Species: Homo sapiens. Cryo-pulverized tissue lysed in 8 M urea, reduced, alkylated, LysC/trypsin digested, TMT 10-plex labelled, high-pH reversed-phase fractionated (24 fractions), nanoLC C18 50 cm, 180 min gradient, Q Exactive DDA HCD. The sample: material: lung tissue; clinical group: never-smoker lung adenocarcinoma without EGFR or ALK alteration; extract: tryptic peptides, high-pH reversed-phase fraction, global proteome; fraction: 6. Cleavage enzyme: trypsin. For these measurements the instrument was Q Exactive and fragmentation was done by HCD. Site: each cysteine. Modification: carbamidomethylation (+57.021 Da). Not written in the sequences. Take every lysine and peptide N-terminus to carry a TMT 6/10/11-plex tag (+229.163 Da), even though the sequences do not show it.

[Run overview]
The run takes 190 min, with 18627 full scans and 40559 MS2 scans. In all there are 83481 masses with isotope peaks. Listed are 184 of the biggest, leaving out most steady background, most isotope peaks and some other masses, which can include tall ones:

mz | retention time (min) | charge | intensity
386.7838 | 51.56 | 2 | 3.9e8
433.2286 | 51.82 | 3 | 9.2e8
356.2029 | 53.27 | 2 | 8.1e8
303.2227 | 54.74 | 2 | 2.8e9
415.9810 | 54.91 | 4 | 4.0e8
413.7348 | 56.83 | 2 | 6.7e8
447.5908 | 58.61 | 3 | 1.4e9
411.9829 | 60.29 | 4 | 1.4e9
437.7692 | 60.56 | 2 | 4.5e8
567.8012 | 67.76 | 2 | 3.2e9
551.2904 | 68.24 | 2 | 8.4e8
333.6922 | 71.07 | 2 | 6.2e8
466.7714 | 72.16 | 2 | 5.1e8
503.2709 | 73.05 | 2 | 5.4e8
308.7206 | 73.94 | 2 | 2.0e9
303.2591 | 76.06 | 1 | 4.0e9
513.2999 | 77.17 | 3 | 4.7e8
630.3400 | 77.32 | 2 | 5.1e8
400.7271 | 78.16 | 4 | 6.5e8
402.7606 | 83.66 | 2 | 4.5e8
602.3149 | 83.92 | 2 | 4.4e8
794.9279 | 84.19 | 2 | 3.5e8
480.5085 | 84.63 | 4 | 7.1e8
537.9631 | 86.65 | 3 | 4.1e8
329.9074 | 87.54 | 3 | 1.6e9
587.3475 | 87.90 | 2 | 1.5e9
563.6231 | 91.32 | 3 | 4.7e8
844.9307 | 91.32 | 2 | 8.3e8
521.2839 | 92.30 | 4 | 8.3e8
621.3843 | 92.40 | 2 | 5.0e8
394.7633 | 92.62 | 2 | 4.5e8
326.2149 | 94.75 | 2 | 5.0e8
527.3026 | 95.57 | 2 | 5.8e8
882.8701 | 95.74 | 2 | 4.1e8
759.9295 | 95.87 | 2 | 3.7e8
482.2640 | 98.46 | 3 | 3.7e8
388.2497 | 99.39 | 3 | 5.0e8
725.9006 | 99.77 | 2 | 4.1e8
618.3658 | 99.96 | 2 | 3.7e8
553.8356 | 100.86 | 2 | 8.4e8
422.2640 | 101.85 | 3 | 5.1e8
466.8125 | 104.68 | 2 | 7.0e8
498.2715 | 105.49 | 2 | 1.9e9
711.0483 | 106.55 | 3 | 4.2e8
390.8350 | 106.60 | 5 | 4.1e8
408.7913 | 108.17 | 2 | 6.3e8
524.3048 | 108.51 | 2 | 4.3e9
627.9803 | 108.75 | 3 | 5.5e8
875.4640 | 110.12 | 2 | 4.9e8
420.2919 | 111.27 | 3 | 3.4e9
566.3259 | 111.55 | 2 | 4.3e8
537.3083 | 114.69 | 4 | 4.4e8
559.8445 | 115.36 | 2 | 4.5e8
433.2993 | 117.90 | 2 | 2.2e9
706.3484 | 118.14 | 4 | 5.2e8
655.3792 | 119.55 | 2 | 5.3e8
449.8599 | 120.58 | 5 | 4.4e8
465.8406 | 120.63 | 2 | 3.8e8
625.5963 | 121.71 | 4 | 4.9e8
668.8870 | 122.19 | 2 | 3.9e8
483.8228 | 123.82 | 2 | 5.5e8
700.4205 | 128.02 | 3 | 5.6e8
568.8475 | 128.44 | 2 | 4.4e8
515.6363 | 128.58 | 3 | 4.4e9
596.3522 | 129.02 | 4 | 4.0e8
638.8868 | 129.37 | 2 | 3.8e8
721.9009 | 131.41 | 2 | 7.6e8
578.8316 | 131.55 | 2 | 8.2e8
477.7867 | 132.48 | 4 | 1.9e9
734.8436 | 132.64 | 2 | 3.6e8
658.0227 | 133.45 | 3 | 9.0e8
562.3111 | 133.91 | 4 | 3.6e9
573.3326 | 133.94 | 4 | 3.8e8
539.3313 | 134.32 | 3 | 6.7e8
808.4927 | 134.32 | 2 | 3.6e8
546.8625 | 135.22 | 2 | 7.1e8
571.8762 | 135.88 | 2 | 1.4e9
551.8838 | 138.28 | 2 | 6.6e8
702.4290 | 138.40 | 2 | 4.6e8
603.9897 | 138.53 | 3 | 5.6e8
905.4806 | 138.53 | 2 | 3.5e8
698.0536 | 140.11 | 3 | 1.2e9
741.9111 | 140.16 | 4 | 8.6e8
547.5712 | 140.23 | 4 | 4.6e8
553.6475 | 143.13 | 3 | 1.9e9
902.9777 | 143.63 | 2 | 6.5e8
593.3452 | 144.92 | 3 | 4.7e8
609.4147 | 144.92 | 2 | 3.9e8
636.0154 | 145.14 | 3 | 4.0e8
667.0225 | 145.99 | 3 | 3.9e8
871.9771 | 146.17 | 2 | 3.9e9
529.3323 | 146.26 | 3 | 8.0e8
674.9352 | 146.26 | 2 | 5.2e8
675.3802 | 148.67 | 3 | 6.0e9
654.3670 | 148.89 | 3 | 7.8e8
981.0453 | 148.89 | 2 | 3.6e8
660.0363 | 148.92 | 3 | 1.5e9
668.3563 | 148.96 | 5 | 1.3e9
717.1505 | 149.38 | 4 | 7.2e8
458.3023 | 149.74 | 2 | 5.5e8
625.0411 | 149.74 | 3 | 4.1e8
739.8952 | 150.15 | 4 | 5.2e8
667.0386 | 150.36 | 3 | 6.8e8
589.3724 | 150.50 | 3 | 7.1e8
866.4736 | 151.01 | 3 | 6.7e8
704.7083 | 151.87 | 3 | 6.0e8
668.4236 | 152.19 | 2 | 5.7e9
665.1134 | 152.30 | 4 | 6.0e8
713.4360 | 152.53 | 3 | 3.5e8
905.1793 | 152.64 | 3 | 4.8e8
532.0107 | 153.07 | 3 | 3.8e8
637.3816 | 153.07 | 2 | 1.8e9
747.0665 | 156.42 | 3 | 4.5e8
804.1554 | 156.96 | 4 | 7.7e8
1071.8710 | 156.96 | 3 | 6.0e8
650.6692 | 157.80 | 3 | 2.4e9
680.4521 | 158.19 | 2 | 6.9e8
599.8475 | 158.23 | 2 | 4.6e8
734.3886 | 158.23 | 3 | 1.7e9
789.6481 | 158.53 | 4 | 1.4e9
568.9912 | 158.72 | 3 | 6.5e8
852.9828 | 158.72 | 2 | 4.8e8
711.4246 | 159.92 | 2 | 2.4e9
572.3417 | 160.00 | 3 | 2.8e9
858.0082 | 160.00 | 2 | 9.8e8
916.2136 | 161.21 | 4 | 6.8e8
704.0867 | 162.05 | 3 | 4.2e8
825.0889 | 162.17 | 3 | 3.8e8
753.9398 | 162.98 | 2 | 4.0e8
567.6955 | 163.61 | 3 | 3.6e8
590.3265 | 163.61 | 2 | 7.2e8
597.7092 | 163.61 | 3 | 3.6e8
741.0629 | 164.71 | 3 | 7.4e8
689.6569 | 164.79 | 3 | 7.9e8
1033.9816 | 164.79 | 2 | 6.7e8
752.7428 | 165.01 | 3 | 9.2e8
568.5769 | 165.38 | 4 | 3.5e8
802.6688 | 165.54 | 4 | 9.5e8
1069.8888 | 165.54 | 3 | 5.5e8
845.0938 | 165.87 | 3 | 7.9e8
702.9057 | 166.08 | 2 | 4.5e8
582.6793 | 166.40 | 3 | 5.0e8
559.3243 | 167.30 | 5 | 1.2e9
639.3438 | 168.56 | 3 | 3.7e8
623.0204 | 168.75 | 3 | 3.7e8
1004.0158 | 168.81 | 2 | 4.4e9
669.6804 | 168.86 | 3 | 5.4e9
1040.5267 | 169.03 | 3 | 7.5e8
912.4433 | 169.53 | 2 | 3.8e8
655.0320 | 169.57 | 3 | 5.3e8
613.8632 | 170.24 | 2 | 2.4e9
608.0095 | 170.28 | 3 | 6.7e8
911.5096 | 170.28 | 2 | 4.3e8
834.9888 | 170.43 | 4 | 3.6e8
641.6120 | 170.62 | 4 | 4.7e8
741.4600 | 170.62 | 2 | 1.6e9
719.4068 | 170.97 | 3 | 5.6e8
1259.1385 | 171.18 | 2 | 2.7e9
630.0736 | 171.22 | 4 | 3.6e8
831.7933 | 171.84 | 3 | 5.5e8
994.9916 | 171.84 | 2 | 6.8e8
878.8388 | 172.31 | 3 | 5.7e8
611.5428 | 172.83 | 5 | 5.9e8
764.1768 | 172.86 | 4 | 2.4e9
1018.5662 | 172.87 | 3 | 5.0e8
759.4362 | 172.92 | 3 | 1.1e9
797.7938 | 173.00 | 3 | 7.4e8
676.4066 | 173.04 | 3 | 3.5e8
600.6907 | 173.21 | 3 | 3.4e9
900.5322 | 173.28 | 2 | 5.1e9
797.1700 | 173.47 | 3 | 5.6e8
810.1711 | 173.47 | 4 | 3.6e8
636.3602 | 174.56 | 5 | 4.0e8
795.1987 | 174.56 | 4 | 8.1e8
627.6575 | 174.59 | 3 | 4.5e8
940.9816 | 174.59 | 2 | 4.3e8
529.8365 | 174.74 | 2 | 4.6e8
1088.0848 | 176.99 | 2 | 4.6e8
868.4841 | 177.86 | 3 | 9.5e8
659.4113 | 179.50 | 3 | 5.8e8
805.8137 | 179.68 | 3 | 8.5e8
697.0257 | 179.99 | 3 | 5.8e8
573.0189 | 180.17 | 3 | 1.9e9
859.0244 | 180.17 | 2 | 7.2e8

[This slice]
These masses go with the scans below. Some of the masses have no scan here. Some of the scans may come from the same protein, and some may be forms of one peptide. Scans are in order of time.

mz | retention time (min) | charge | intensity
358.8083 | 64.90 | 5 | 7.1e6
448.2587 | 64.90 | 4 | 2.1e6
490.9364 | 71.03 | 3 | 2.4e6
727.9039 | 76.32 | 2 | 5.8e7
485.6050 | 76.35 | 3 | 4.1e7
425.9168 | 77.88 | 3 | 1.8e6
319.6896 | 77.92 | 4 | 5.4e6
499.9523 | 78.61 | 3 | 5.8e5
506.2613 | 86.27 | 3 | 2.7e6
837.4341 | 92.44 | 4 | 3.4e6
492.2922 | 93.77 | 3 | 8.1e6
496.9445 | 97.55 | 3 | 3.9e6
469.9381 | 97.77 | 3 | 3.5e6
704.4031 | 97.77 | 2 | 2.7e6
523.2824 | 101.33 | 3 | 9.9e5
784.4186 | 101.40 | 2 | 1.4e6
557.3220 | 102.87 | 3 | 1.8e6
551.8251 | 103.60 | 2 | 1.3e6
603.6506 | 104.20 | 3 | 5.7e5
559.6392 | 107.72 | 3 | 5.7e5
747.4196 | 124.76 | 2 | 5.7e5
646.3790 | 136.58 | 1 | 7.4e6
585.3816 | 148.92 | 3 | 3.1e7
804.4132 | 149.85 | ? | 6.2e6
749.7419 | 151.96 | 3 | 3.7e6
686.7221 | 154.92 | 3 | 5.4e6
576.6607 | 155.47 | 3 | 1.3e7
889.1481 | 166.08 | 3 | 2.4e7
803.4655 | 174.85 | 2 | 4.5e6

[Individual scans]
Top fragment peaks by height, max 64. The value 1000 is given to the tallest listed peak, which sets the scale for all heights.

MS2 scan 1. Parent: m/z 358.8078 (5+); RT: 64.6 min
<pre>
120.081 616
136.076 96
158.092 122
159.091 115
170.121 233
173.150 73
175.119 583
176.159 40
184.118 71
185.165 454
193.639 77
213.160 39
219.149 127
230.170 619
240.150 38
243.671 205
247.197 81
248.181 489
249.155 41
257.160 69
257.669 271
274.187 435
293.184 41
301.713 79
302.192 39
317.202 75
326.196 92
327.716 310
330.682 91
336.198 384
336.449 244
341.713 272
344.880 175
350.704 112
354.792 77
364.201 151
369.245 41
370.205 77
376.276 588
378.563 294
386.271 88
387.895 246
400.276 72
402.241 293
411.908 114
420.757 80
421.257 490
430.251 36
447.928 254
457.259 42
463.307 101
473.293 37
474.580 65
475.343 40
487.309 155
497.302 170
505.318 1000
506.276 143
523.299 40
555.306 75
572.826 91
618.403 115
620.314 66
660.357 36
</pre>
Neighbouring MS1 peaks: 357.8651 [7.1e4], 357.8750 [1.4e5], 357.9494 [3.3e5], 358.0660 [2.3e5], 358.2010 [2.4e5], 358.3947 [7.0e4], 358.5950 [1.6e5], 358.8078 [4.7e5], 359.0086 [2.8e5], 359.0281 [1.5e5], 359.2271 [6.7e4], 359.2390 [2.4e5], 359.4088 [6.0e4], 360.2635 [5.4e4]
Peaks accounted for:
175.119,y1 +R
274.187,y2 +V
421.257,y3 +F
506.276,y8(2+)
370.205,y9(3+) +P
386.271,b1 +R
193.639,b1(2+)
257.669,b2(2+) +Q
341.713,b4(2+) +PA
344.880,b7(3+) +PPR
387.895,b8(3+) +E
457.259,b10(3+) +AH
158.092,y1-17
257.160,y2-17
497.302,b2-17
249.155,b2-17(2+)
430.251,b6-17(2+)
572.826,b8-17(2+)
120.081,Imm-F
230.170,whole tag
Rank 1: RQPAPPREAHFVR
Certainty: 99%
Source protein: Large ribosomal subunit protein eL21 (RPL21, P46778)

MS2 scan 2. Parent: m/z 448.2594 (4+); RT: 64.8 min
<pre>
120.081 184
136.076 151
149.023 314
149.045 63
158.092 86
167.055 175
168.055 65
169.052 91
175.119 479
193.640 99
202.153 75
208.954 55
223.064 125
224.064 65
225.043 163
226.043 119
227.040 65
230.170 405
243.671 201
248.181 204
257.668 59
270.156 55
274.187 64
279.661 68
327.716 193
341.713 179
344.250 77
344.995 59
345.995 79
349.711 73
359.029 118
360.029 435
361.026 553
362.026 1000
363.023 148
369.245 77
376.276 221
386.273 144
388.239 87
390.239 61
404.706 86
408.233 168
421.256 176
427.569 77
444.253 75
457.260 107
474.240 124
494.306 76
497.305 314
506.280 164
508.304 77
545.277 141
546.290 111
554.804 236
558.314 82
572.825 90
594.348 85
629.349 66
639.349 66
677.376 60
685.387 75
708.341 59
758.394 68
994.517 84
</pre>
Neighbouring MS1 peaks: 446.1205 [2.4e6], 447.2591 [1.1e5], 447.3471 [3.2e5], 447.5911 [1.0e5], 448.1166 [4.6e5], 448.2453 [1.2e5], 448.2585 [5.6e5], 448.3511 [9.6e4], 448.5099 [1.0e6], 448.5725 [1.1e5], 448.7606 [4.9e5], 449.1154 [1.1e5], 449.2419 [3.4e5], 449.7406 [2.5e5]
The same neutral mass as scan 1, in a different charge state and at about the same time. The peaks in common include that scan's b1(2+), b2(2+), b4(2+), b10(3+), y1, y2, y3 and y8(2+).
Peaks accounted for:
175.119,y1 +R
274.187,y2 +V
421.256,y3 +F
558.314,y4 +H
279.661,y4(2+)
629.349,y5 +A
758.394,y6 +E
506.280,y8(2+) +PR
554.804,y9(2+) +P
386.273,b1 +R
193.640,b1(2+)
257.668,b2(2+) +Q
341.713,b4(2+) +PA
390.239,b5(2+) +P
685.387,b10(2+)
457.260,b10(3+)
158.092,y1-17
994.517,y8-17
546.290,y9-17(2+)
497.305,b2-17
508.304,b7-17(2+)
572.825,b8-17(2+)
120.081,Imm-F
230.170,whole tag
Rank 1: RQPAPPREAHFVR
Certainty: 99%
Source protein: Large ribosomal subunit protein eL21 (RPL21, P46778)

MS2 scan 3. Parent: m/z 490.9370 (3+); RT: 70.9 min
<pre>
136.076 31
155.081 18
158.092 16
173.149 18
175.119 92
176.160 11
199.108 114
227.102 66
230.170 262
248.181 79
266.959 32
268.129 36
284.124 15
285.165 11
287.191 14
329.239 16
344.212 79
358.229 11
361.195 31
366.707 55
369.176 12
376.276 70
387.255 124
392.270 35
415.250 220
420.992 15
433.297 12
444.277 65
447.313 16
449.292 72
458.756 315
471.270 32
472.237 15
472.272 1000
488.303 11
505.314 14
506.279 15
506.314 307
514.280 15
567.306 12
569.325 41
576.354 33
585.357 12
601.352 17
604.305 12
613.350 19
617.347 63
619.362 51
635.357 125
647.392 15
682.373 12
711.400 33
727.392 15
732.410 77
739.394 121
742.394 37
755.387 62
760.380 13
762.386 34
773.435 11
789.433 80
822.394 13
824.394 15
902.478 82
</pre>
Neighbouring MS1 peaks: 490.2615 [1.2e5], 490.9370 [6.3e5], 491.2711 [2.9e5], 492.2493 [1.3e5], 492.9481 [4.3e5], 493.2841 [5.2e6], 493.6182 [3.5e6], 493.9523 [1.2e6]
Peaks accounted for:
376.276,y1 +K
433.297,y2 +G
619.362,y4 +EG
732.410,y5 +P(+15.99)
366.707,y5(2+)
789.433,y6 +G
902.478,y7 +P(+15.99)
287.191,b1 +G
344.212,b2 +G
415.250,b3 +A
472.272,b4 +G
569.325,b5 +P
682.373,b6 +P(+15.99)
739.394,b7 +G
601.352,y4-18
387.255,a3
444.277,a4
711.400,a7
155.081,internal GP
268.129,internal GPP(+15.99)
284.124,internal P(+15.99)GP(+15.99)
230.170,whole tag
Rank 1: GGAGPP(+15.99)GP(+15.99)EGGK
Certainty: 75%
Source protein: Collagen alpha-1(III) chain (COL3A1, P02461), if the peptide is right

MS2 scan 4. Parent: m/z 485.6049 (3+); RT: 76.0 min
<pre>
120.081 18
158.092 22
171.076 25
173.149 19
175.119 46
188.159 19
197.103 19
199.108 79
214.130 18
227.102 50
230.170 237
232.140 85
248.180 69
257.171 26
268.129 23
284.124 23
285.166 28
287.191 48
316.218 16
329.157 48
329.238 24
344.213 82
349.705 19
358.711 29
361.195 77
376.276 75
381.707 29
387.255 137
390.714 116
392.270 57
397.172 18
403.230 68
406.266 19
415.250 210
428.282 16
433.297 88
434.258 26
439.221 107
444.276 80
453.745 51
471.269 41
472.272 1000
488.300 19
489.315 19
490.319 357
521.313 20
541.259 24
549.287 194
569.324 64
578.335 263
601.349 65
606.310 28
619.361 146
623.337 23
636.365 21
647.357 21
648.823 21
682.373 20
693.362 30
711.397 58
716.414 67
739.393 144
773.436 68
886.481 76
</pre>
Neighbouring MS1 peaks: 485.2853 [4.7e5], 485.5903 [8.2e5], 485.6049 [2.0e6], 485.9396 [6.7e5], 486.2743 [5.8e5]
Peaks accounted for:
376.276,y1 +K
433.297,y2 +G
490.319,y3 +G
619.361,y4 +E
716.414,y5 +P
358.711,y5(2+)
773.436,y6 +G
886.481,y7 +P(+15.99)
287.191,b1 +G
344.213,b2 +G
415.250,b3 +A
472.272,b4 +G
569.324,b5 +P
682.373,b6 +P(+15.99)
739.393,b7 +G
601.349,y4-18
349.705,y5-18(2+)
316.218,a2
387.255,a3
444.276,a4
711.397,a7
171.076,internal P(+15.99)G
199.108,internal PE-28
227.102,internal PE
268.129,internal GPP(+15.99)
284.124,internal GPE
397.172,internal P(+15.99)GPE
230.170,whole tag
Rank 1: GGAGPP(+15.99)GPEGGK
Certainty: 90%
Source protein: Collagen alpha-1(III) chain (COL3A1, P02461)

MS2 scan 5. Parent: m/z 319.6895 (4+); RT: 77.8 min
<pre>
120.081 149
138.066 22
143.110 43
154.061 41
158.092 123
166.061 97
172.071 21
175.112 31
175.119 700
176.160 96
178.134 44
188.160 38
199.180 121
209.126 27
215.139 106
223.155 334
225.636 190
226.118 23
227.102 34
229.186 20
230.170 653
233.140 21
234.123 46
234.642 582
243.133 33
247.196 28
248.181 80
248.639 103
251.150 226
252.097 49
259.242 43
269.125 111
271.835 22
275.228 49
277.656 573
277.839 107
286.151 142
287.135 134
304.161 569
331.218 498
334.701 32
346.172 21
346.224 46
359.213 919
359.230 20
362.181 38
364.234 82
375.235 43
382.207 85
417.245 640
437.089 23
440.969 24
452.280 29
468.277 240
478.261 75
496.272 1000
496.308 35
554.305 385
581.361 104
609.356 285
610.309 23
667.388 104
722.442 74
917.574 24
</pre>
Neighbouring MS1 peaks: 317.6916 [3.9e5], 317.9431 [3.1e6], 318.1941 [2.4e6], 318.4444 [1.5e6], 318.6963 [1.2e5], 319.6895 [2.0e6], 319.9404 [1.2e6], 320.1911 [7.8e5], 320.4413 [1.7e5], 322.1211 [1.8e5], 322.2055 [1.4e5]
Peaks accounted for:
175.119,y1 +R
304.161,y2 +E
417.245,y3 +L
209.126,y3(2+)
554.305,y4 +H
277.656,y4(2+)
667.388,y5 +I
359.213,b1 +E
496.272,b2 +H
248.639,b2(2+)
609.356,b3 +I
722.442,b4 +I
158.092,y1-17
286.151,y2-18
287.135,y2-17
478.261,b2-18
331.218,a1
468.277,a2
581.361,a3
215.139,internal LE-28
223.155,internal HI-28
243.133,internal LE
251.150,internal HI
364.234,internal HII
230.170,whole tag
Rank 1: EHIIHLER
Certainty: 99%
Source protein: Disintegrin and metalloproteinase domain-containing protein 9 (ADAM9, Q13443)

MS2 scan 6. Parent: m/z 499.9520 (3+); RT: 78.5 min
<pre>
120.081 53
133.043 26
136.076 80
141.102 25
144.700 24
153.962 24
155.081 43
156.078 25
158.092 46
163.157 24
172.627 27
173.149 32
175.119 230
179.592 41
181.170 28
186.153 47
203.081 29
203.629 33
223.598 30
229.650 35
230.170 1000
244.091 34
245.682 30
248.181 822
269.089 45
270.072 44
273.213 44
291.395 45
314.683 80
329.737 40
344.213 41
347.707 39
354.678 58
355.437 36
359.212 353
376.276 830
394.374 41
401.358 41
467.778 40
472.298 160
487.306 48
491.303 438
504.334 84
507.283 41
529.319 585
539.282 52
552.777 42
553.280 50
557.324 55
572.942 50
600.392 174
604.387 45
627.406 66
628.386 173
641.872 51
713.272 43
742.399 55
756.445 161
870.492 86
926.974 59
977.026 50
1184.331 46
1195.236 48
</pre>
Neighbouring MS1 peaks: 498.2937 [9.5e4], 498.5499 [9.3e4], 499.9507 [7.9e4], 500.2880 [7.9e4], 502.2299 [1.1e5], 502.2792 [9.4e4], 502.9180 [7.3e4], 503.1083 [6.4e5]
Peaks accounted for:
376.276,y1 +K
491.303,y2 +D
314.683,y3(2+) +H
742.399,y4 +N
359.212,b1 +E
472.298,b2 +I
529.319,b3 +G
628.386,b4 +V
756.445,b5 +Q
870.492,b6 +N
553.280,b8-17(2+)
600.392,a4
230.170,whole tag
Rank 1: EIGVQNHDK
Certainty: 99%
Source protein: GON-4-like protein (GON4L, Q3T8J9)

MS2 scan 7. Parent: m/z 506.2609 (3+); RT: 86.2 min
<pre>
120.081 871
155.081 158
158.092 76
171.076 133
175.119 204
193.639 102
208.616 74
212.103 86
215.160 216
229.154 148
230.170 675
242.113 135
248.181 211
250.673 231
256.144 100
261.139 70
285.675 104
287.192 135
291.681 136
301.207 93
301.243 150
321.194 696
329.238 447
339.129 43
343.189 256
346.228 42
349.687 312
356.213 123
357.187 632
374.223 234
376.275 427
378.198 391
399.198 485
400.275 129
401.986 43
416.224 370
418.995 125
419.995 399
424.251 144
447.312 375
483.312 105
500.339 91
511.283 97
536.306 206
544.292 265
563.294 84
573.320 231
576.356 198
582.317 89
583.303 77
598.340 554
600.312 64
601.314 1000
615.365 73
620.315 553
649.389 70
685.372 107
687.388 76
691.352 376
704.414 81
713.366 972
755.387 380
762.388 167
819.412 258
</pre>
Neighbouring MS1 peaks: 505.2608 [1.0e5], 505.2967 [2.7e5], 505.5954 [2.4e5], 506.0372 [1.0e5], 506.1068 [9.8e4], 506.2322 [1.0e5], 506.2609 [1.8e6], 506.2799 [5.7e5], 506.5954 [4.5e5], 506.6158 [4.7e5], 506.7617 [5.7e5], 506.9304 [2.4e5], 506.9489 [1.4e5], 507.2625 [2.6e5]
Peaks accounted for:
175.119,y1 +R
416.224,y4 +P(+15.99)GA
208.616,y4(2+)
563.294,y5 +F
620.315,y6 +G
691.352,y7 +A
762.388,y8 +A
819.412,y9 +G
287.192,b1 +G
374.223,b2 +S
544.292,b4 +P(+15.99)G
601.314,b5 +G
755.387,b7 +PG
158.092,y1-17
399.198,y4-17
356.213,b2-18
583.303,b5-18
346.228,a2
573.320,a5
212.103,internal GGP
242.113,internal P(+15.99)GA
120.081,Imm-F
230.170,whole tag
Rank 1: GSP(+15.99)GGPGAAGFP(+15.99)GAR
Certainty: 75%
Source protein: Collagen alpha-1(III) chain (COL3A1, P02461), if the peptide is right

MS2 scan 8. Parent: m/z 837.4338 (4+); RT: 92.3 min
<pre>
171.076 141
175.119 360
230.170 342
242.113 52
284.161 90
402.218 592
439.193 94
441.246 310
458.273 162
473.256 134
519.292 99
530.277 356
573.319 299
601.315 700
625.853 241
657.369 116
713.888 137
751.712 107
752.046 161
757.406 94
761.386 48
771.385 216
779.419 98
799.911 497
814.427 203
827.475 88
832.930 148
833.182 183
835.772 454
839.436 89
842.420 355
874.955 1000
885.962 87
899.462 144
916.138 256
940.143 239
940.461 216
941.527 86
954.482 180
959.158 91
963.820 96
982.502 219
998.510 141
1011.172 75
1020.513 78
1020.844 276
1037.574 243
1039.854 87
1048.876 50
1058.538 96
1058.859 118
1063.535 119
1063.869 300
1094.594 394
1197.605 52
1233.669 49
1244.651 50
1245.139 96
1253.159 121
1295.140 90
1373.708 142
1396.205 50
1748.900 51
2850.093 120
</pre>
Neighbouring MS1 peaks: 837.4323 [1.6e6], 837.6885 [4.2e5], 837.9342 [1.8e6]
Peaks accounted for:
175.119,y1 +R
458.273,y4 +P(+15.99)GL
657.369,y7 +AGA
827.475,y9 +GL
1037.574,y11 +PP(+15.99)
519.292,y11(2+)
1094.594,y12 +G
625.853,y13(2+) +R
839.436,y18(2+)
1748.900,y19 +A
874.955,y19(2+)
1253.159,y25(2+)
835.772,y25(3+)
1373.708,y28(2+) +P(+15.99)GA
916.138,y28(3+)
982.502,y31(3+) +AGA
1020.844,y32(3+) +D
402.218,b2 +GD
473.256,b3 +A
530.277,b4 +G
601.315,b5 +A
771.385,b7 +P(+15.99)G
842.420,b8 +A
713.888,b12(2+)
799.911,b14(2+) +GD
899.462,b17(2+) +AGA
751.712,b21(3+)
940.143,b28(3+)
963.820,b29(3+) +A
1020.513,b31(3+) +P(+15.99)G
441.246,y4-17
1233.669,y13-17
1244.651,y25-17(2+)
573.319,a5
814.427,a8
832.930,precursor-18(4+)
833.182,precursor-17(4+)
171.076,internal P(+15.99)G
242.113,internal GAP(+15.99)
284.161,internal P(+15.99)GL
757.406,internal P(+15.99)GGKGD
230.170,whole tag
752.046,b21(3+) M+1
Rank 1: GDAGAP(+15.99)GAP(+15.99)GGKGDAGAP(+15.99)GERGPP(+15.99)GLAGAP(+15.99)GLR
Certainty: 70%
Source protein: Collagen alpha-1(III) chain (COL3A1, P02461), if the peptide is right

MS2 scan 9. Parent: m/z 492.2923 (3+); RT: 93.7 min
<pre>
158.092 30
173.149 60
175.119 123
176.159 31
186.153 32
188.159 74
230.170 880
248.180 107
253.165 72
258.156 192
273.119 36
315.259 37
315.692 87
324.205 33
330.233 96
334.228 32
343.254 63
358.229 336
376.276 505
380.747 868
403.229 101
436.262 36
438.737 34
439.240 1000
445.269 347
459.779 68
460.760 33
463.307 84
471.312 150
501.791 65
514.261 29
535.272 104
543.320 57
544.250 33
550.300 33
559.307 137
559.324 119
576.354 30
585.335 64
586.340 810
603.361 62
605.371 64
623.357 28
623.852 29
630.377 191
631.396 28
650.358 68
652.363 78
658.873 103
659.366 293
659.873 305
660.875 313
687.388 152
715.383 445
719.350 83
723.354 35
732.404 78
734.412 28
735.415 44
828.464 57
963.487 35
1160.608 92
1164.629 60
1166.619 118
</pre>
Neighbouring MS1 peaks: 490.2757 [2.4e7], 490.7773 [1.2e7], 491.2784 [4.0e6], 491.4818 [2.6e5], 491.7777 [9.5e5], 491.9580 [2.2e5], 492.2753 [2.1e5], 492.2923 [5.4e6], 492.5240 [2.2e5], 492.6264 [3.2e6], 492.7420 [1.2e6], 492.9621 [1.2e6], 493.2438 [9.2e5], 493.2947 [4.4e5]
Peaks accounted for:
376.276,y1 +K
324.205,y3(2+) +RD
380.747,y4(2+) +I
445.269,y5(2+) +E
559.324,y7(2+) +ID
358.229,b1 +Q
471.312,b2 +I
586.340,b3 +D
715.383,b4 +E
828.464,b5 +I
550.300,b7(2+) +RD
630.377,y3-17
315.692,y3-17(2+)
436.262,y5-18(2+)
330.233,a1
687.388,a4
514.261,internal DEIR
230.170,whole tag
Rank 1: QIDEIRDK
Certainty: 99%
Source protein: DNA repair protein RAD50 (RAD50, Q92878)

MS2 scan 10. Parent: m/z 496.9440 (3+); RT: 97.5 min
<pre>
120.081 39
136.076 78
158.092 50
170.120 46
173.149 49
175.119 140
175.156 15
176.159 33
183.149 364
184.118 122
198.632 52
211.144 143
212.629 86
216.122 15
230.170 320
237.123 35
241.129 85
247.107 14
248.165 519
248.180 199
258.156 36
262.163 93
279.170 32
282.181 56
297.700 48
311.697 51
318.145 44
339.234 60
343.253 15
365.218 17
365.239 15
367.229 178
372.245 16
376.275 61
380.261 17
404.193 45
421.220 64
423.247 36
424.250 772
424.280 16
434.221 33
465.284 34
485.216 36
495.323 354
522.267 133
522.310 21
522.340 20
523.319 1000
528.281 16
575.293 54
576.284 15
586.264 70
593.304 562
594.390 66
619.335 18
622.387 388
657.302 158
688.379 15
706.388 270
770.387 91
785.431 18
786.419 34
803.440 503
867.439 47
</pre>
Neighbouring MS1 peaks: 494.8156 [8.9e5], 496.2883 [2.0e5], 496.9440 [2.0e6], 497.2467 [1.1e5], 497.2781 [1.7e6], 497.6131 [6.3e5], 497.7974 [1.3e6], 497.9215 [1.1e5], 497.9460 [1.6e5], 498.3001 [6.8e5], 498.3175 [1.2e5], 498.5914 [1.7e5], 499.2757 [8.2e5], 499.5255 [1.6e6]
Peaks accounted for:
175.119,y1 +R
485.216,y3 +YM(+15.99)
586.264,y4 +T
657.302,y5 +A
770.387,y6 +L
867.439,y7 +P
434.221,y7(2+)
367.229,b1 +H
184.118,b1(2+)
424.250,b2 +G
212.629,b2(2+)
523.319,b3 +V
262.163,b3(2+)
622.387,b4 +V
311.697,b4(2+)
158.092,y1-17
258.156,y2-64
421.220,y3-64
522.267,y4-64
593.304,y5-64
706.388,y6-64
803.440,y7-64
339.234,a1
495.323,a3
594.390,a4
183.149,internal PL-28
211.144,internal PL
282.181,internal PLA
136.076,Imm-Y
230.170,whole tag
Rank 1: HGVVPLATYM(+15.99)R
Certainty: 99%
Source protein: Large ribosomal subunit protein eL21 (RPL21, P46778)

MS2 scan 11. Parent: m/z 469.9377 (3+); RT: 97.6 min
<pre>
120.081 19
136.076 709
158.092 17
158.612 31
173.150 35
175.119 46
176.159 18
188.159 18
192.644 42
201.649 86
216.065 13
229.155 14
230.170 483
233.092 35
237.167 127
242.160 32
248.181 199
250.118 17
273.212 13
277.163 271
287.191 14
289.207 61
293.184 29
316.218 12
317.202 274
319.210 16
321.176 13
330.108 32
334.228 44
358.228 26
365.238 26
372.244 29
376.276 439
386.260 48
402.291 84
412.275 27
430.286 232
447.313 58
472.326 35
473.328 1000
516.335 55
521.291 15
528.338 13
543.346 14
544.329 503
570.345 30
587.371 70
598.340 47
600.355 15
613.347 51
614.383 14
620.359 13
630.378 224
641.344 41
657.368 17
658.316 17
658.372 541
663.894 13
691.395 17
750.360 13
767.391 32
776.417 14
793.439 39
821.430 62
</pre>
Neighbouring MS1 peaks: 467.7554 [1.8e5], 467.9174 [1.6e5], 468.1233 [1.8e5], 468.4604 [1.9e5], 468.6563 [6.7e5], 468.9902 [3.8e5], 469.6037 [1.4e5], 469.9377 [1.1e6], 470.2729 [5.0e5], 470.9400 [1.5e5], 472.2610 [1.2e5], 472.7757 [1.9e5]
Peaks accounted for:
376.276,y1 +K
473.328,y2 +P
237.167,y2(2+)
587.371,y3 +N
317.202,b1 +S
430.286,b2 +I
544.329,b3 +N
658.372,b4 +N
821.430,b5 +Y
570.345,y3-17
412.275,b2-18
641.344,b4-17
289.207,a1
402.291,a2
516.335,a3
630.378,a4
793.439,a5
136.076,Imm-Y
230.170,whole tag
Rank 1: SINNYNPK
Certainty: 99%
Source protein: YTH domain-containing family protein 2 (YTHDF2, Q9Y5A9)

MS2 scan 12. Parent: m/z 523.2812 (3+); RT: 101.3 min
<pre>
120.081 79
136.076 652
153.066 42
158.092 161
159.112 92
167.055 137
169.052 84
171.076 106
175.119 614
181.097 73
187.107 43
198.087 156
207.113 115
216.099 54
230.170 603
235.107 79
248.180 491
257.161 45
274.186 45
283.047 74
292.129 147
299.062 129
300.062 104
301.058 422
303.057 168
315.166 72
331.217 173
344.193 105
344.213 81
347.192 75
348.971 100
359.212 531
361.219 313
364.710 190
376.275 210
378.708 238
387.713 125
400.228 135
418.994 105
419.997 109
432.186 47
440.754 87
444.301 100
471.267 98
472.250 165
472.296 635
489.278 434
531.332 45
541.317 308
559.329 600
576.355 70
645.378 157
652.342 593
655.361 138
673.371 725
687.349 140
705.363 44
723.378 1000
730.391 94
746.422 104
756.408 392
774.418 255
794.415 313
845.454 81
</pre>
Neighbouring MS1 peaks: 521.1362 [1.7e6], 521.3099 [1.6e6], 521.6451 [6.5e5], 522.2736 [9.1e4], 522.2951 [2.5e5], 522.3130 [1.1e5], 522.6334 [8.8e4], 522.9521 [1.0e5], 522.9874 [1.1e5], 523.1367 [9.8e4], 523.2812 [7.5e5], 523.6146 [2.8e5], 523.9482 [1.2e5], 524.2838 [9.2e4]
Peaks accounted for:
175.119,y1 +R
274.186,y2 +V
361.219,y3 +S
489.278,y4 +Q
652.342,y5 +Y
723.378,y6 +A
794.415,y7 +A
359.212,b1 +E
472.296,b2 +L
559.329,b3 +S
673.371,b4 +N
774.418,b5 +T
845.454,b6 +A
158.092,y1-17
257.161,y2-17
344.193,y3-17
471.267,y4-18
472.250,y4-17
705.363,y6-18
541.317,b3-18
655.361,b4-18
756.408,b5-18
331.217,a1
444.301,a2
531.332,a3
645.378,a4
746.422,a5
159.112,internal SV-28
187.107,internal SV
198.087,internal NT-18
207.113,internal AY-28
216.099,internal NT
235.107,internal AY
292.129,internal YQ
315.166,internal LSN
136.076,Imm-Y
230.170,whole tag
Rank 1: ELSNTAAYQSVR
Certainty: 99%
Source protein: Sialate O-acetylesterase (SIAE, Q9HAT2)

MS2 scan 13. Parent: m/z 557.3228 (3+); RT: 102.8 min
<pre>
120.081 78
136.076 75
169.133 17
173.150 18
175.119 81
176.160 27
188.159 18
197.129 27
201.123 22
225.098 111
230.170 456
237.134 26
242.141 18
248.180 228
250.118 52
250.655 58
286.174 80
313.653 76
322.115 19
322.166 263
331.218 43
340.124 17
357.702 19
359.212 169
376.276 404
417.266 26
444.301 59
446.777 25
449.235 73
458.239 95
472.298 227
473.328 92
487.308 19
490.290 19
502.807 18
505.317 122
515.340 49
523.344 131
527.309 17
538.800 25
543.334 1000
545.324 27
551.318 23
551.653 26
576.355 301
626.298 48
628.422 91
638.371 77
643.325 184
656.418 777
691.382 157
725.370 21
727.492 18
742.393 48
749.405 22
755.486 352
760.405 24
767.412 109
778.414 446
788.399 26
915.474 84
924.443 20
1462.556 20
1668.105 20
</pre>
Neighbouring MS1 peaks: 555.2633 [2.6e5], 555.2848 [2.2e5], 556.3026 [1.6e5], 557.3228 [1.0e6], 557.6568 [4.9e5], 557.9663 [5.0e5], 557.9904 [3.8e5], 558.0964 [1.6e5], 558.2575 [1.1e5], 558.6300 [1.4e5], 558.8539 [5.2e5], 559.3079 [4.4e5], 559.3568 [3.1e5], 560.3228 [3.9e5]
Peaks accounted for:
376.276,y1 +K
505.317,y2 +E
576.355,y3 +A
691.382,y4 +D
778.414,y5 +S
915.474,y6 +H
458.239,y6(2+)
359.212,b1 +E
472.298,b2 +I
543.334,b3 +A
656.418,b4 +I
755.486,b5 +V
446.777,b6(2+) +H
490.290,b7(2+) +S
487.308,y2-18
760.405,y5-18
449.235,y6-18(2+)
538.800,b8-18(2+)
331.218,a1
444.301,a2
515.340,a3
628.422,a4
727.492,a5
551.318,precursor-18(3+)
225.098,internal HS
237.134,internal VH
322.115,internal HSD-18
340.124,internal HSD
230.170,whole tag
551.653,precursor-18(3+) M+1
Rank 1: EIAIVHSDAEK
Certainty: 99%
Source protein: Pinin (PNN, Q9H307)

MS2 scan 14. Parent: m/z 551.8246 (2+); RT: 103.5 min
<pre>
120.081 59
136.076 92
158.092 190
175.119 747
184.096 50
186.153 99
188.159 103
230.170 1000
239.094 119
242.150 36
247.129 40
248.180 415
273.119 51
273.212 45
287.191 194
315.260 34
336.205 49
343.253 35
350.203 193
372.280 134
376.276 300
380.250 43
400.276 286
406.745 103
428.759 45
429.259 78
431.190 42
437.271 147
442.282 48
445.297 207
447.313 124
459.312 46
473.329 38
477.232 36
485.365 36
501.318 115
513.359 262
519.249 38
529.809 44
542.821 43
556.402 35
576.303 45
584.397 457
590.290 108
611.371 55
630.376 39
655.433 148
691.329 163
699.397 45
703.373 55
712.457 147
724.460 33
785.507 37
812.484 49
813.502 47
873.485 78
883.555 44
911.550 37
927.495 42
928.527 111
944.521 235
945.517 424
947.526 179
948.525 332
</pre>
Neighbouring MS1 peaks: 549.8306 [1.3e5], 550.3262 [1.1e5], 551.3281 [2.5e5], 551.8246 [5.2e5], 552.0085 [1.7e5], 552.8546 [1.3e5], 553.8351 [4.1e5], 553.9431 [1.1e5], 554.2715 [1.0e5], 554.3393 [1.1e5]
Peaks accounted for:
175.119,y1 +R
519.249,y5
590.290,y6 +A
703.373,y7 +L
287.191,b1 +G
400.276,b2 +L
513.359,b3 +L
584.397,b4 +A
655.433,b5 +A
712.457,b6 +G
813.502,b7 +T
928.527,b8 +D
158.092,y1-17
273.119,y2-17
431.190,y4-17
372.280,a2
485.365,a3
556.402,a4
785.507,a7
542.821,precursor-18(2+)
230.170,whole tag
Rank 1: GLLAAGTDR
Certainty: 99%
Source protein: Intraflagellar transport protein 140 homolog (IFT140, Q96RY7)

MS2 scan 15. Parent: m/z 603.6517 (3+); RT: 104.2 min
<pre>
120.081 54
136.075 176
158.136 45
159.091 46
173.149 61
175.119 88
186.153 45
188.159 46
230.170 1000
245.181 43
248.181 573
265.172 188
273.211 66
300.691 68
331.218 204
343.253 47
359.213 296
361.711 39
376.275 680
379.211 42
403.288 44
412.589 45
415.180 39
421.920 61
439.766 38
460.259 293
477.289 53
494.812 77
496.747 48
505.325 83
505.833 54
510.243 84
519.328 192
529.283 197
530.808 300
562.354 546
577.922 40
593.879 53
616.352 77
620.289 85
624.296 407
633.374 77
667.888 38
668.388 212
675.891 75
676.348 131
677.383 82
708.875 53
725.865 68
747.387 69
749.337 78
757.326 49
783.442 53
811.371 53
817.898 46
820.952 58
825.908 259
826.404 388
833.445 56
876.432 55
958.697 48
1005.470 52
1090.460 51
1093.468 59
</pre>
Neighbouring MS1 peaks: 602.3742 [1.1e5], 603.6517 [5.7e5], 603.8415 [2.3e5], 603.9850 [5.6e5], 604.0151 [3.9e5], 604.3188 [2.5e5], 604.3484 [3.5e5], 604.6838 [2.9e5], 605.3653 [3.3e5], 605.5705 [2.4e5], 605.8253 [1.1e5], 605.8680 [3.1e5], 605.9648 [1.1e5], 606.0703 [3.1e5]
Peaks accounted for:
376.275,y1 +K
562.354,y2 +W
677.383,y3 +D
530.808,y6(2+) +NRL
725.865,y9(2+) +TCE
359.213,b1 +E
460.259,b2 +T
620.289,b3 +C
749.337,b4 +E
510.243,b6(2+) +NR
624.296,b8(2+) +LD
331.218,a1
159.091,Imm-W
230.170,whole tag
Rank 1: ETCENRLDWK
Certainty: 95%
Source protein: Spatacsin (SPG11, Q96JI7)

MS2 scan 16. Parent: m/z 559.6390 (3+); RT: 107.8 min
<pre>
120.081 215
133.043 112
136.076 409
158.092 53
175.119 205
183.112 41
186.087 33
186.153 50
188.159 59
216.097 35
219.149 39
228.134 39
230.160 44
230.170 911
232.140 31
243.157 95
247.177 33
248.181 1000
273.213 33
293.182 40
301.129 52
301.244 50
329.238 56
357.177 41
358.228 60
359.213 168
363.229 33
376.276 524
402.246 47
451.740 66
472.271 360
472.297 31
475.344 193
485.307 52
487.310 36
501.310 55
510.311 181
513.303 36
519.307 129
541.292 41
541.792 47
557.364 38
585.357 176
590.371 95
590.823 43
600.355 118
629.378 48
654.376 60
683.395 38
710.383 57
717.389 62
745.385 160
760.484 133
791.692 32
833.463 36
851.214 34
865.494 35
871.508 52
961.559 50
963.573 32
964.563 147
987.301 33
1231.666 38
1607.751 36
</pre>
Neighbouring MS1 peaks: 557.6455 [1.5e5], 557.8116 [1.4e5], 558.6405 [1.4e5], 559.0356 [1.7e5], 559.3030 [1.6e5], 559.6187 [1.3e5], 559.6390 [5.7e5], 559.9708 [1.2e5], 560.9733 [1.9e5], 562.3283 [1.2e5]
Peaks accounted for:
376.276,y1 +K
475.344,y2 +V
590.371,y3 +D
833.463,y5 +NE
358.228,b1 +Q
472.271,b2 +N
585.357,b3 +L
745.385,b4 +C
557.364,a3
717.389,a4
133.043,Imm-C(cam)
230.170,whole tag
Rank 1: QNLCVNEDVK
Certainty: 99%
Source protein: ATP-dependent DNA helicase DDX11 (DDX11, Q96FC9)

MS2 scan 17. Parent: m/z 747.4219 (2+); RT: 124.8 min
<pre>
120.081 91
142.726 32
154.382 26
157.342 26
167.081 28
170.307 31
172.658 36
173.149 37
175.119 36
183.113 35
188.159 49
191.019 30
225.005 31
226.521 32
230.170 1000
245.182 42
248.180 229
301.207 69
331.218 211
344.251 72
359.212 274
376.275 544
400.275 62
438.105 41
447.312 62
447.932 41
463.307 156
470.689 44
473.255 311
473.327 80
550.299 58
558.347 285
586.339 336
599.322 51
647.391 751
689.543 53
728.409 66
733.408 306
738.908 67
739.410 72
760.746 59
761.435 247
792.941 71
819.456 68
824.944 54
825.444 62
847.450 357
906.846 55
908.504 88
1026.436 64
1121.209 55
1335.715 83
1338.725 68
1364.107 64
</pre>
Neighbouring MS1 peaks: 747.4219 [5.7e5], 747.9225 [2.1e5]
Peaks accounted for:
376.275,y1 +K
463.307,y2 +S
647.391,y4 +PS
761.435,y5 +N
908.504,y6 +F
359.212,b1 +E
473.255,b2 +N
586.339,b3 +L
733.408,b4 +F
847.450,b5 +N
331.218,a1
558.347,a3
819.456,a5
738.908,precursor-17(2+)
120.081,Imm-F
230.170,whole tag
739.410,precursor-17(2+) M+1
Rank 1: ENLFNPSSK
Certainty: 99%
Source protein: Spatacsin (SPG11, Q96JI7)

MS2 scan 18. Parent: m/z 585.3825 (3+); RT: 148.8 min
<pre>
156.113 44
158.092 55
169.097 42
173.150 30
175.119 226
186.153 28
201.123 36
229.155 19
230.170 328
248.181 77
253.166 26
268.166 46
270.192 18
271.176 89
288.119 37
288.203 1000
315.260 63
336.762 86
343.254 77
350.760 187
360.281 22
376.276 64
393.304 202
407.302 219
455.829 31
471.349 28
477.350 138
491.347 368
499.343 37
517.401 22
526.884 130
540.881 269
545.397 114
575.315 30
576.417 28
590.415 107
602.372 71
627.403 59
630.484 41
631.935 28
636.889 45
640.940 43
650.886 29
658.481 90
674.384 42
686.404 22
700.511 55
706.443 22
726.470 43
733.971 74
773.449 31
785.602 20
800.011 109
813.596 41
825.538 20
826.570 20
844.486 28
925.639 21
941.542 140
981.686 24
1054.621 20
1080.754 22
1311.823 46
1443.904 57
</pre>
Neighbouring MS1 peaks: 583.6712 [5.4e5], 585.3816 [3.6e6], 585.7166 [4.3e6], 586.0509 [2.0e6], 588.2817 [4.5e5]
Peaks accounted for:
175.119,y1 +R
288.203,y2 +L
575.315,y5 +TAD
674.384,y6 +V
773.449,y7 +V
844.486,y8 +A
941.542,y9 +P
1054.621,y10 +L
706.443,y11(2+) +K
343.254,b1 +L
700.511,b2 +K
350.760,b2(2+)
813.596,b3 +L
407.302,b3(2+)
455.829,b4(2+) +P
981.686,b5 +A
491.347,b5(2+)
1080.754,b6 +V
540.881,b6(2+)
590.415,b7(2+) +V
640.940,b8(2+) +T
733.971,b10(2+) +AD
158.092,y1-17
270.192,y2-18
271.176,y2-17
631.935,b8-18(2+)
315.260,a1
785.602,a3
169.097,internal PA
201.123,internal VT
268.166,internal PAV
288.119,internal TAD
471.349,internal KL
230.170,whole tag
Rank 1: LKLPAVVTADLR
Certainty: 99%
Source protein: Electron transfer flavoprotein subunit beta (ETFB, P38117)
Likely also present: LGVQVVITDPEK, 3+, precursor 586.03. Ions: y1 376.276, b3 499.343, y3 602.372, b4 627.403, b5 726.470, b6 825.538

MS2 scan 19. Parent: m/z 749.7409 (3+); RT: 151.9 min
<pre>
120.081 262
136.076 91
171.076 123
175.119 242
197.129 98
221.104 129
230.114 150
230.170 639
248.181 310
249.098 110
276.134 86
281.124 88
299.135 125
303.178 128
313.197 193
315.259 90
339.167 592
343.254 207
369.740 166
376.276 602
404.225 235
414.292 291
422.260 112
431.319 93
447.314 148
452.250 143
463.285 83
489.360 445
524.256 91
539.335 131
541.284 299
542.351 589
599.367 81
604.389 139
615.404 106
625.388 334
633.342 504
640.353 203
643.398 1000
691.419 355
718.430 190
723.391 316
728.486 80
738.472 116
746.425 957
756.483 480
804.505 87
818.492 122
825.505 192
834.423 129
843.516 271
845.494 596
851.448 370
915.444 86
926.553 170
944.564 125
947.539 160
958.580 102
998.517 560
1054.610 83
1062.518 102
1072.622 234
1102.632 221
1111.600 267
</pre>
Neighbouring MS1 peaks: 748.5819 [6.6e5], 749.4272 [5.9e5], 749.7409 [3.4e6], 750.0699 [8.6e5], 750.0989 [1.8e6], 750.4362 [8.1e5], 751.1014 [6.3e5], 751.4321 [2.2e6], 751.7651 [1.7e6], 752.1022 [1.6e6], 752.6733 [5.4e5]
Peaks accounted for:
175.119,y1 +R
303.178,y2 +Q
404.225,y3 +T
541.284,y4 +H
640.353,y5 +V
915.444,y7 +QM(+15.99)
1062.518,y8 +F
343.254,b1 +L
414.292,b2 +A
542.351,b3 +Q
643.398,b4 +T
756.483,b5 +L
843.516,b6 +S
944.564,b7 +T
1072.622,b8 +Q
524.256,y4-17
723.391,y6-64
851.448,y7-64
998.517,y8-64
1111.600,y9-64
625.388,b4-18
738.472,b5-18
825.505,b6-18
926.553,b7-18
1054.610,b8-18
315.259,a1
615.404,a4
728.486,a5
120.081,Imm-F
230.170,whole tag
Rank 1: LAQTLSTQLFQM(+15.99)VHTQR
Certainty: 99%
Source protein: Arfaptin-1 (ARFIP1, P53367)

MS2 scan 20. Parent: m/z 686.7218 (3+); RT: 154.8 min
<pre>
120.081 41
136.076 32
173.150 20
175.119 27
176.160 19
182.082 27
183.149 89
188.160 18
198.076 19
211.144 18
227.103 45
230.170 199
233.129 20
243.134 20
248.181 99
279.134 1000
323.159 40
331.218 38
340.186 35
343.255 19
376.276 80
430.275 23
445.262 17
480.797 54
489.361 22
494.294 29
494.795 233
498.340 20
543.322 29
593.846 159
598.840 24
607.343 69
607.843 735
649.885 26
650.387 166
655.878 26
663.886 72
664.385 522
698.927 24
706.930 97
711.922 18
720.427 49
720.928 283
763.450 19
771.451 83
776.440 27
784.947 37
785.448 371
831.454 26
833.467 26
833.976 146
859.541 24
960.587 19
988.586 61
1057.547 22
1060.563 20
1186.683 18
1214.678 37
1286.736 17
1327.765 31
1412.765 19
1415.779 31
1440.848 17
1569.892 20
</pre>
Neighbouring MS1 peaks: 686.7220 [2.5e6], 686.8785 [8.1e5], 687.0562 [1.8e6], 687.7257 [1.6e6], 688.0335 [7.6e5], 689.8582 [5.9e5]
Peaks accounted for:
182.082,y1 +Y
279.134,y2 +P
331.218,b1 +T
445.262,b2 +N
859.541,b4 +GK
430.275,b4(2+)
988.586,b5 +E
494.795,b5(2+)
543.322,b6(2+) +P
1214.678,b7 +E
607.843,b7(2+)
1327.765,b8 +L
664.385,b8(2+)
1440.848,b9 +L
720.928,b9(2+)
1569.892,b10 +E
785.448,b10(2+)
833.976,b11(2+) +P
598.840,b7-18(2+)
655.878,b8-17(2+)
711.922,b9-18(2+)
776.440,b10-18(2+)
960.587,a5
1186.683,a7
183.149,internal PI-28
211.144,internal PI
227.103,internal EP
243.134,internal EL
340.186,internal PEL
136.076,Imm-Y
230.170,whole tag
Rank 1: TNGKEPELLEPIPY
Certainty: 99%
Source protein: Large ribosomal subunit protein eL21 (RPL21, P46778)

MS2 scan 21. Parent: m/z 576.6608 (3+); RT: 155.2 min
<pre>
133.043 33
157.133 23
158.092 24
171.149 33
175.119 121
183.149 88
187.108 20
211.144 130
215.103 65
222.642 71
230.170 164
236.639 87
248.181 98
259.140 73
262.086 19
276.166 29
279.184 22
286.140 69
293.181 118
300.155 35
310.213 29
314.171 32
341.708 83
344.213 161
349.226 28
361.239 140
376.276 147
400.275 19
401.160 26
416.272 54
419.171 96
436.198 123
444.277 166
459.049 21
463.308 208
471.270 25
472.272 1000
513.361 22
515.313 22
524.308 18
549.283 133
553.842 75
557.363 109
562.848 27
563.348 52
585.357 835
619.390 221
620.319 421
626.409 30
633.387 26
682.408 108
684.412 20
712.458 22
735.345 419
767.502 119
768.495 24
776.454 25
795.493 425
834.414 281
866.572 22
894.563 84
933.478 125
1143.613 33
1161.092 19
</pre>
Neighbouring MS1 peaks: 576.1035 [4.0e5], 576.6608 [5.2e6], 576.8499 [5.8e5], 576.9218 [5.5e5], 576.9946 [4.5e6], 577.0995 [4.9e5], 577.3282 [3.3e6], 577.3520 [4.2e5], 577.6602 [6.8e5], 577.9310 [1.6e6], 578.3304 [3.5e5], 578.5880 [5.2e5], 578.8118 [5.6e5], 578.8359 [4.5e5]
Peaks accounted for:
175.119,y1 +R
276.166,y2 +T
436.198,y3 +C
549.283,y4 +I
620.319,y5 +A
735.345,y6 +D
834.414,y7 +V
933.478,y8 +V
1143.613,y10 +PL
344.213,b1 +N
472.272,b2 +Q
585.357,b3 +L
682.408,b4 +P
795.493,b5 +L
894.563,b6 +V
158.092,y1-17
259.140,y2-17
419.171,y3-17
444.277,a2
557.363,a3
767.502,a5
866.572,a6
183.149,internal LP-28
187.108,internal VD-28
211.144,internal LP
215.103,internal VD
262.086,internal CT
286.140,internal VDA
300.155,internal DAI
310.213,internal PLV
314.171,internal VVD
524.308,internal PLVVD
133.043,Imm-C(cam)
230.170,whole tag
Rank 1: NQLPLVVDAICTR
Certainty: 99%
Source protein: Rabankyrin-5 (ANKFY1, Q9P2R3)

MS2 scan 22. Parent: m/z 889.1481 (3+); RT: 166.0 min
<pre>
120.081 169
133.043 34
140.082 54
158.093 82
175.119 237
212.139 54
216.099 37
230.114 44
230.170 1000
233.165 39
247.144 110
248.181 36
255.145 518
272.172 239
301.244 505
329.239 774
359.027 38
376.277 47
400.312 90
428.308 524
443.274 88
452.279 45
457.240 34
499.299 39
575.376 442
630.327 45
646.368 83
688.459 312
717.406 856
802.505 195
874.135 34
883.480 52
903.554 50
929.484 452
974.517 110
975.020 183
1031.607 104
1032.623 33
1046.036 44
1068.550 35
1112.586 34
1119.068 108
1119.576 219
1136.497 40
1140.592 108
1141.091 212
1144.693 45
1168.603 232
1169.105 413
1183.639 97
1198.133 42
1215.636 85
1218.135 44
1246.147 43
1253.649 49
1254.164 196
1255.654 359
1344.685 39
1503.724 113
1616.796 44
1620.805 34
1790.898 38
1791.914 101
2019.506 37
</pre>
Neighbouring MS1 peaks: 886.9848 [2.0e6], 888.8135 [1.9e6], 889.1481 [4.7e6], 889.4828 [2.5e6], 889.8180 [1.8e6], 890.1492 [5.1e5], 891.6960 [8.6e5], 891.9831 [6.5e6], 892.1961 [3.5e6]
Peaks accounted for:
175.119,y1 +R
272.172,y2 +P
499.299,y5 +GGL
646.368,y6 +F
717.406,y7 +A
929.484,y9 +PD
1119.068,y19(2+)
1168.603,y20(2+) +V
329.239,b1 +V
428.308,b2 +V
575.376,b3 +F
688.459,b4 +L
802.505,b5 +N
903.554,b6 +T
1031.607,b7 +Q
1144.693,b8 +L
974.517,b14(2+)
1140.592,b18(2+)
158.093,y1-17
255.145,y2-17
1068.550,y10-17
1215.636,y11-17
1503.724,y13-17
1616.796,y14-17
301.244,a1
400.312,a2
216.099,internal NT
230.114,internal TQ
247.144,internal VF
457.240,internal LNTQ
120.081,Imm-F
133.043,Imm-C(cam)
230.170,whole tag
975.020,b14(2+) M+1
1119.576,y19(2+) M+1
1141.091,b18(2+) M+1
1169.105,y20(2+) M+1
Rank 1: VVFLNTQLCQFRPDAFGGLPR at M+1
Certainty: 99%
Source protein: Carboxypeptidase N subunit 2 (CPN2, P22792)

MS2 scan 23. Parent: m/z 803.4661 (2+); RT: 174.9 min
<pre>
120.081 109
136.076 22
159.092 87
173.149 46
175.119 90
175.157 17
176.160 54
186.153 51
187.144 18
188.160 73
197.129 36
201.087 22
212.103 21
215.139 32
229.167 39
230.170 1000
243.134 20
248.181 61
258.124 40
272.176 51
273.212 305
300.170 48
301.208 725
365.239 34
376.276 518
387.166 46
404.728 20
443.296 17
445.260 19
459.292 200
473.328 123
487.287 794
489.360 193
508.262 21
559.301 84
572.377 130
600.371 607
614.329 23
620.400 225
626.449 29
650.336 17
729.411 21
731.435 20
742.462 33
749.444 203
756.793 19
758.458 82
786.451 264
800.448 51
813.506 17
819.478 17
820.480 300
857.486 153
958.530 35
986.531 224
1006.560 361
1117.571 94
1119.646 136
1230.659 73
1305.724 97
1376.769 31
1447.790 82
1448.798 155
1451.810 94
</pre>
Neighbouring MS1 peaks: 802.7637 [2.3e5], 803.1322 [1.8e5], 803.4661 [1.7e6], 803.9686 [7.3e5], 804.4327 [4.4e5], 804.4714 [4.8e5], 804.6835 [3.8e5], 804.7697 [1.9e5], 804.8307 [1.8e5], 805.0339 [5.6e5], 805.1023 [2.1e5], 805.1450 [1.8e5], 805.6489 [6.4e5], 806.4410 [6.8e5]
Peaks accounted for:
376.276,y1 +K
489.360,y2 +L
620.400,y3 +M
749.444,y4 +E
820.480,y5 +A
1006.560,y6 +W
1119.646,y7 +L
1305.724,y8 +W
301.208,b1 +A
487.287,b2 +W
600.371,b3 +L
786.451,b4 +W
857.486,b5 +A
986.531,b6 +E
1117.571,b7 +M
1230.659,b8 +L
731.435,y4-18
273.212,a1
459.292,a2
572.377,a3
758.458,a4
958.530,a6
201.087,internal AE
258.124,internal WA
272.176,internal WL-28
300.170,internal WL
387.166,internal WAE
159.092,Imm-W
230.170,whole tag
Rank 1: AWLWAEMLK
Certainty: 99%
Source protein: THO complex subunit 6 (THOC6, Q86W42)

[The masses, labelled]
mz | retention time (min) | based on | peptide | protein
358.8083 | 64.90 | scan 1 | RQPAPPREAHFVR | RPL21
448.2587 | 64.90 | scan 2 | RQPAPPREAHFVR | RPL21
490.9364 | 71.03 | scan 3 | GGAGPP(+15.99)GP(+15.99)EGGK (uncertain) | COL3A1, if the peptide is right
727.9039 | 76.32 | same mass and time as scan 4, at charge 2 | GGAGPP(+15.99)GPEGGK | COL3A1
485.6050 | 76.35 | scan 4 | GGAGPP(+15.99)GPEGGK | COL3A1
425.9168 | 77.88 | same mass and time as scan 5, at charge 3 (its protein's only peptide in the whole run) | EHIIHLER | ADAM9 (rests on one peptide)
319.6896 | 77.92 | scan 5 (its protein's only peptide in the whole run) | EHIIHLER | ADAM9 (rests on one peptide)
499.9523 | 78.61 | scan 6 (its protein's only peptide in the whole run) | EIGVQNHDK | GON4L (rests on one peptide)
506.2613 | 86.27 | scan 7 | GSP(+15.99)GGPGAAGFP(+15.99)GAR (uncertain) | COL3A1, if the peptide is right
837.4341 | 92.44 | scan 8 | GDAGAP(+15.99)GAP(+15.99)GGKGDAGAP(+15.99)GERGPP(+15.99)GLAGAP(+15.99)GLR (uncertain) | COL3A1, if the peptide is right
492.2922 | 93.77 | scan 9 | QIDEIRDK | RAD50
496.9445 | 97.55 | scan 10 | HGVVPLATYM(+15.99)R | RPL21
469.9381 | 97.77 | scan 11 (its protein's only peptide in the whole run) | SINNYNPK | YTHDF2 (rests on one peptide)
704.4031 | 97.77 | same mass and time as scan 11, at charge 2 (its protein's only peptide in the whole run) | SINNYNPK | YTHDF2 (rests on one peptide)
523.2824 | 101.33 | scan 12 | ELSNTAAYQSVR | SIAE
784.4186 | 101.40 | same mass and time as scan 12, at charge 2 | ELSNTAAYQSVR | SIAE
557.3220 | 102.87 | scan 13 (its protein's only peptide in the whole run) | EIAIVHSDAEK | PNN (rests on one peptide)
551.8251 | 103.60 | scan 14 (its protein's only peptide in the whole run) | GLLAAGTDR | IFT140 (rests on one peptide)
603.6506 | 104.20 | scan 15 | ETCENRLDWK | SPG11
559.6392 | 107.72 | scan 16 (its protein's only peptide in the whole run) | QNLCVNEDVK | DDX11 (rests on one peptide)
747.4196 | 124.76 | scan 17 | ENLFNPSSK | SPG11
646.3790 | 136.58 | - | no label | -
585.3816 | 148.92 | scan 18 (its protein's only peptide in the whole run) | LKLPAVVTADLR | ETFB (rests on one peptide)
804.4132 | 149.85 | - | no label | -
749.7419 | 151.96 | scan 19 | LAQTLSTQLFQM(+15.99)VHTQR | ARFIP1
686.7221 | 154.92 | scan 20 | TNGKEPELLEPIPY | RPL21
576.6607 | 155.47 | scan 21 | NQLPLVVDAICTR | ANKFY1
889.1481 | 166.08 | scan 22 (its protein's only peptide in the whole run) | VVFLNTQLCQFRPDAFGGLPR at M+1 | CPN2 (rests on one peptide)
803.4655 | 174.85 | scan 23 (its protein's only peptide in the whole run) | AWLWAEMLK | THOC6 (rests on one peptide)

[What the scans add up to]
- Scans 1, 2, 10 and 20: 3 peptides of Large ribosomal subunit protein eL21 (RPL21, P46778). These scans cover residues 22-32 and 130-156 of its 160 residues.
- Scans 15 and 17: 2 peptides of Spatacsin (SPG11, Q96JI7). These scans cover residues 553-561 and 1864-1873 of its 2443 residues.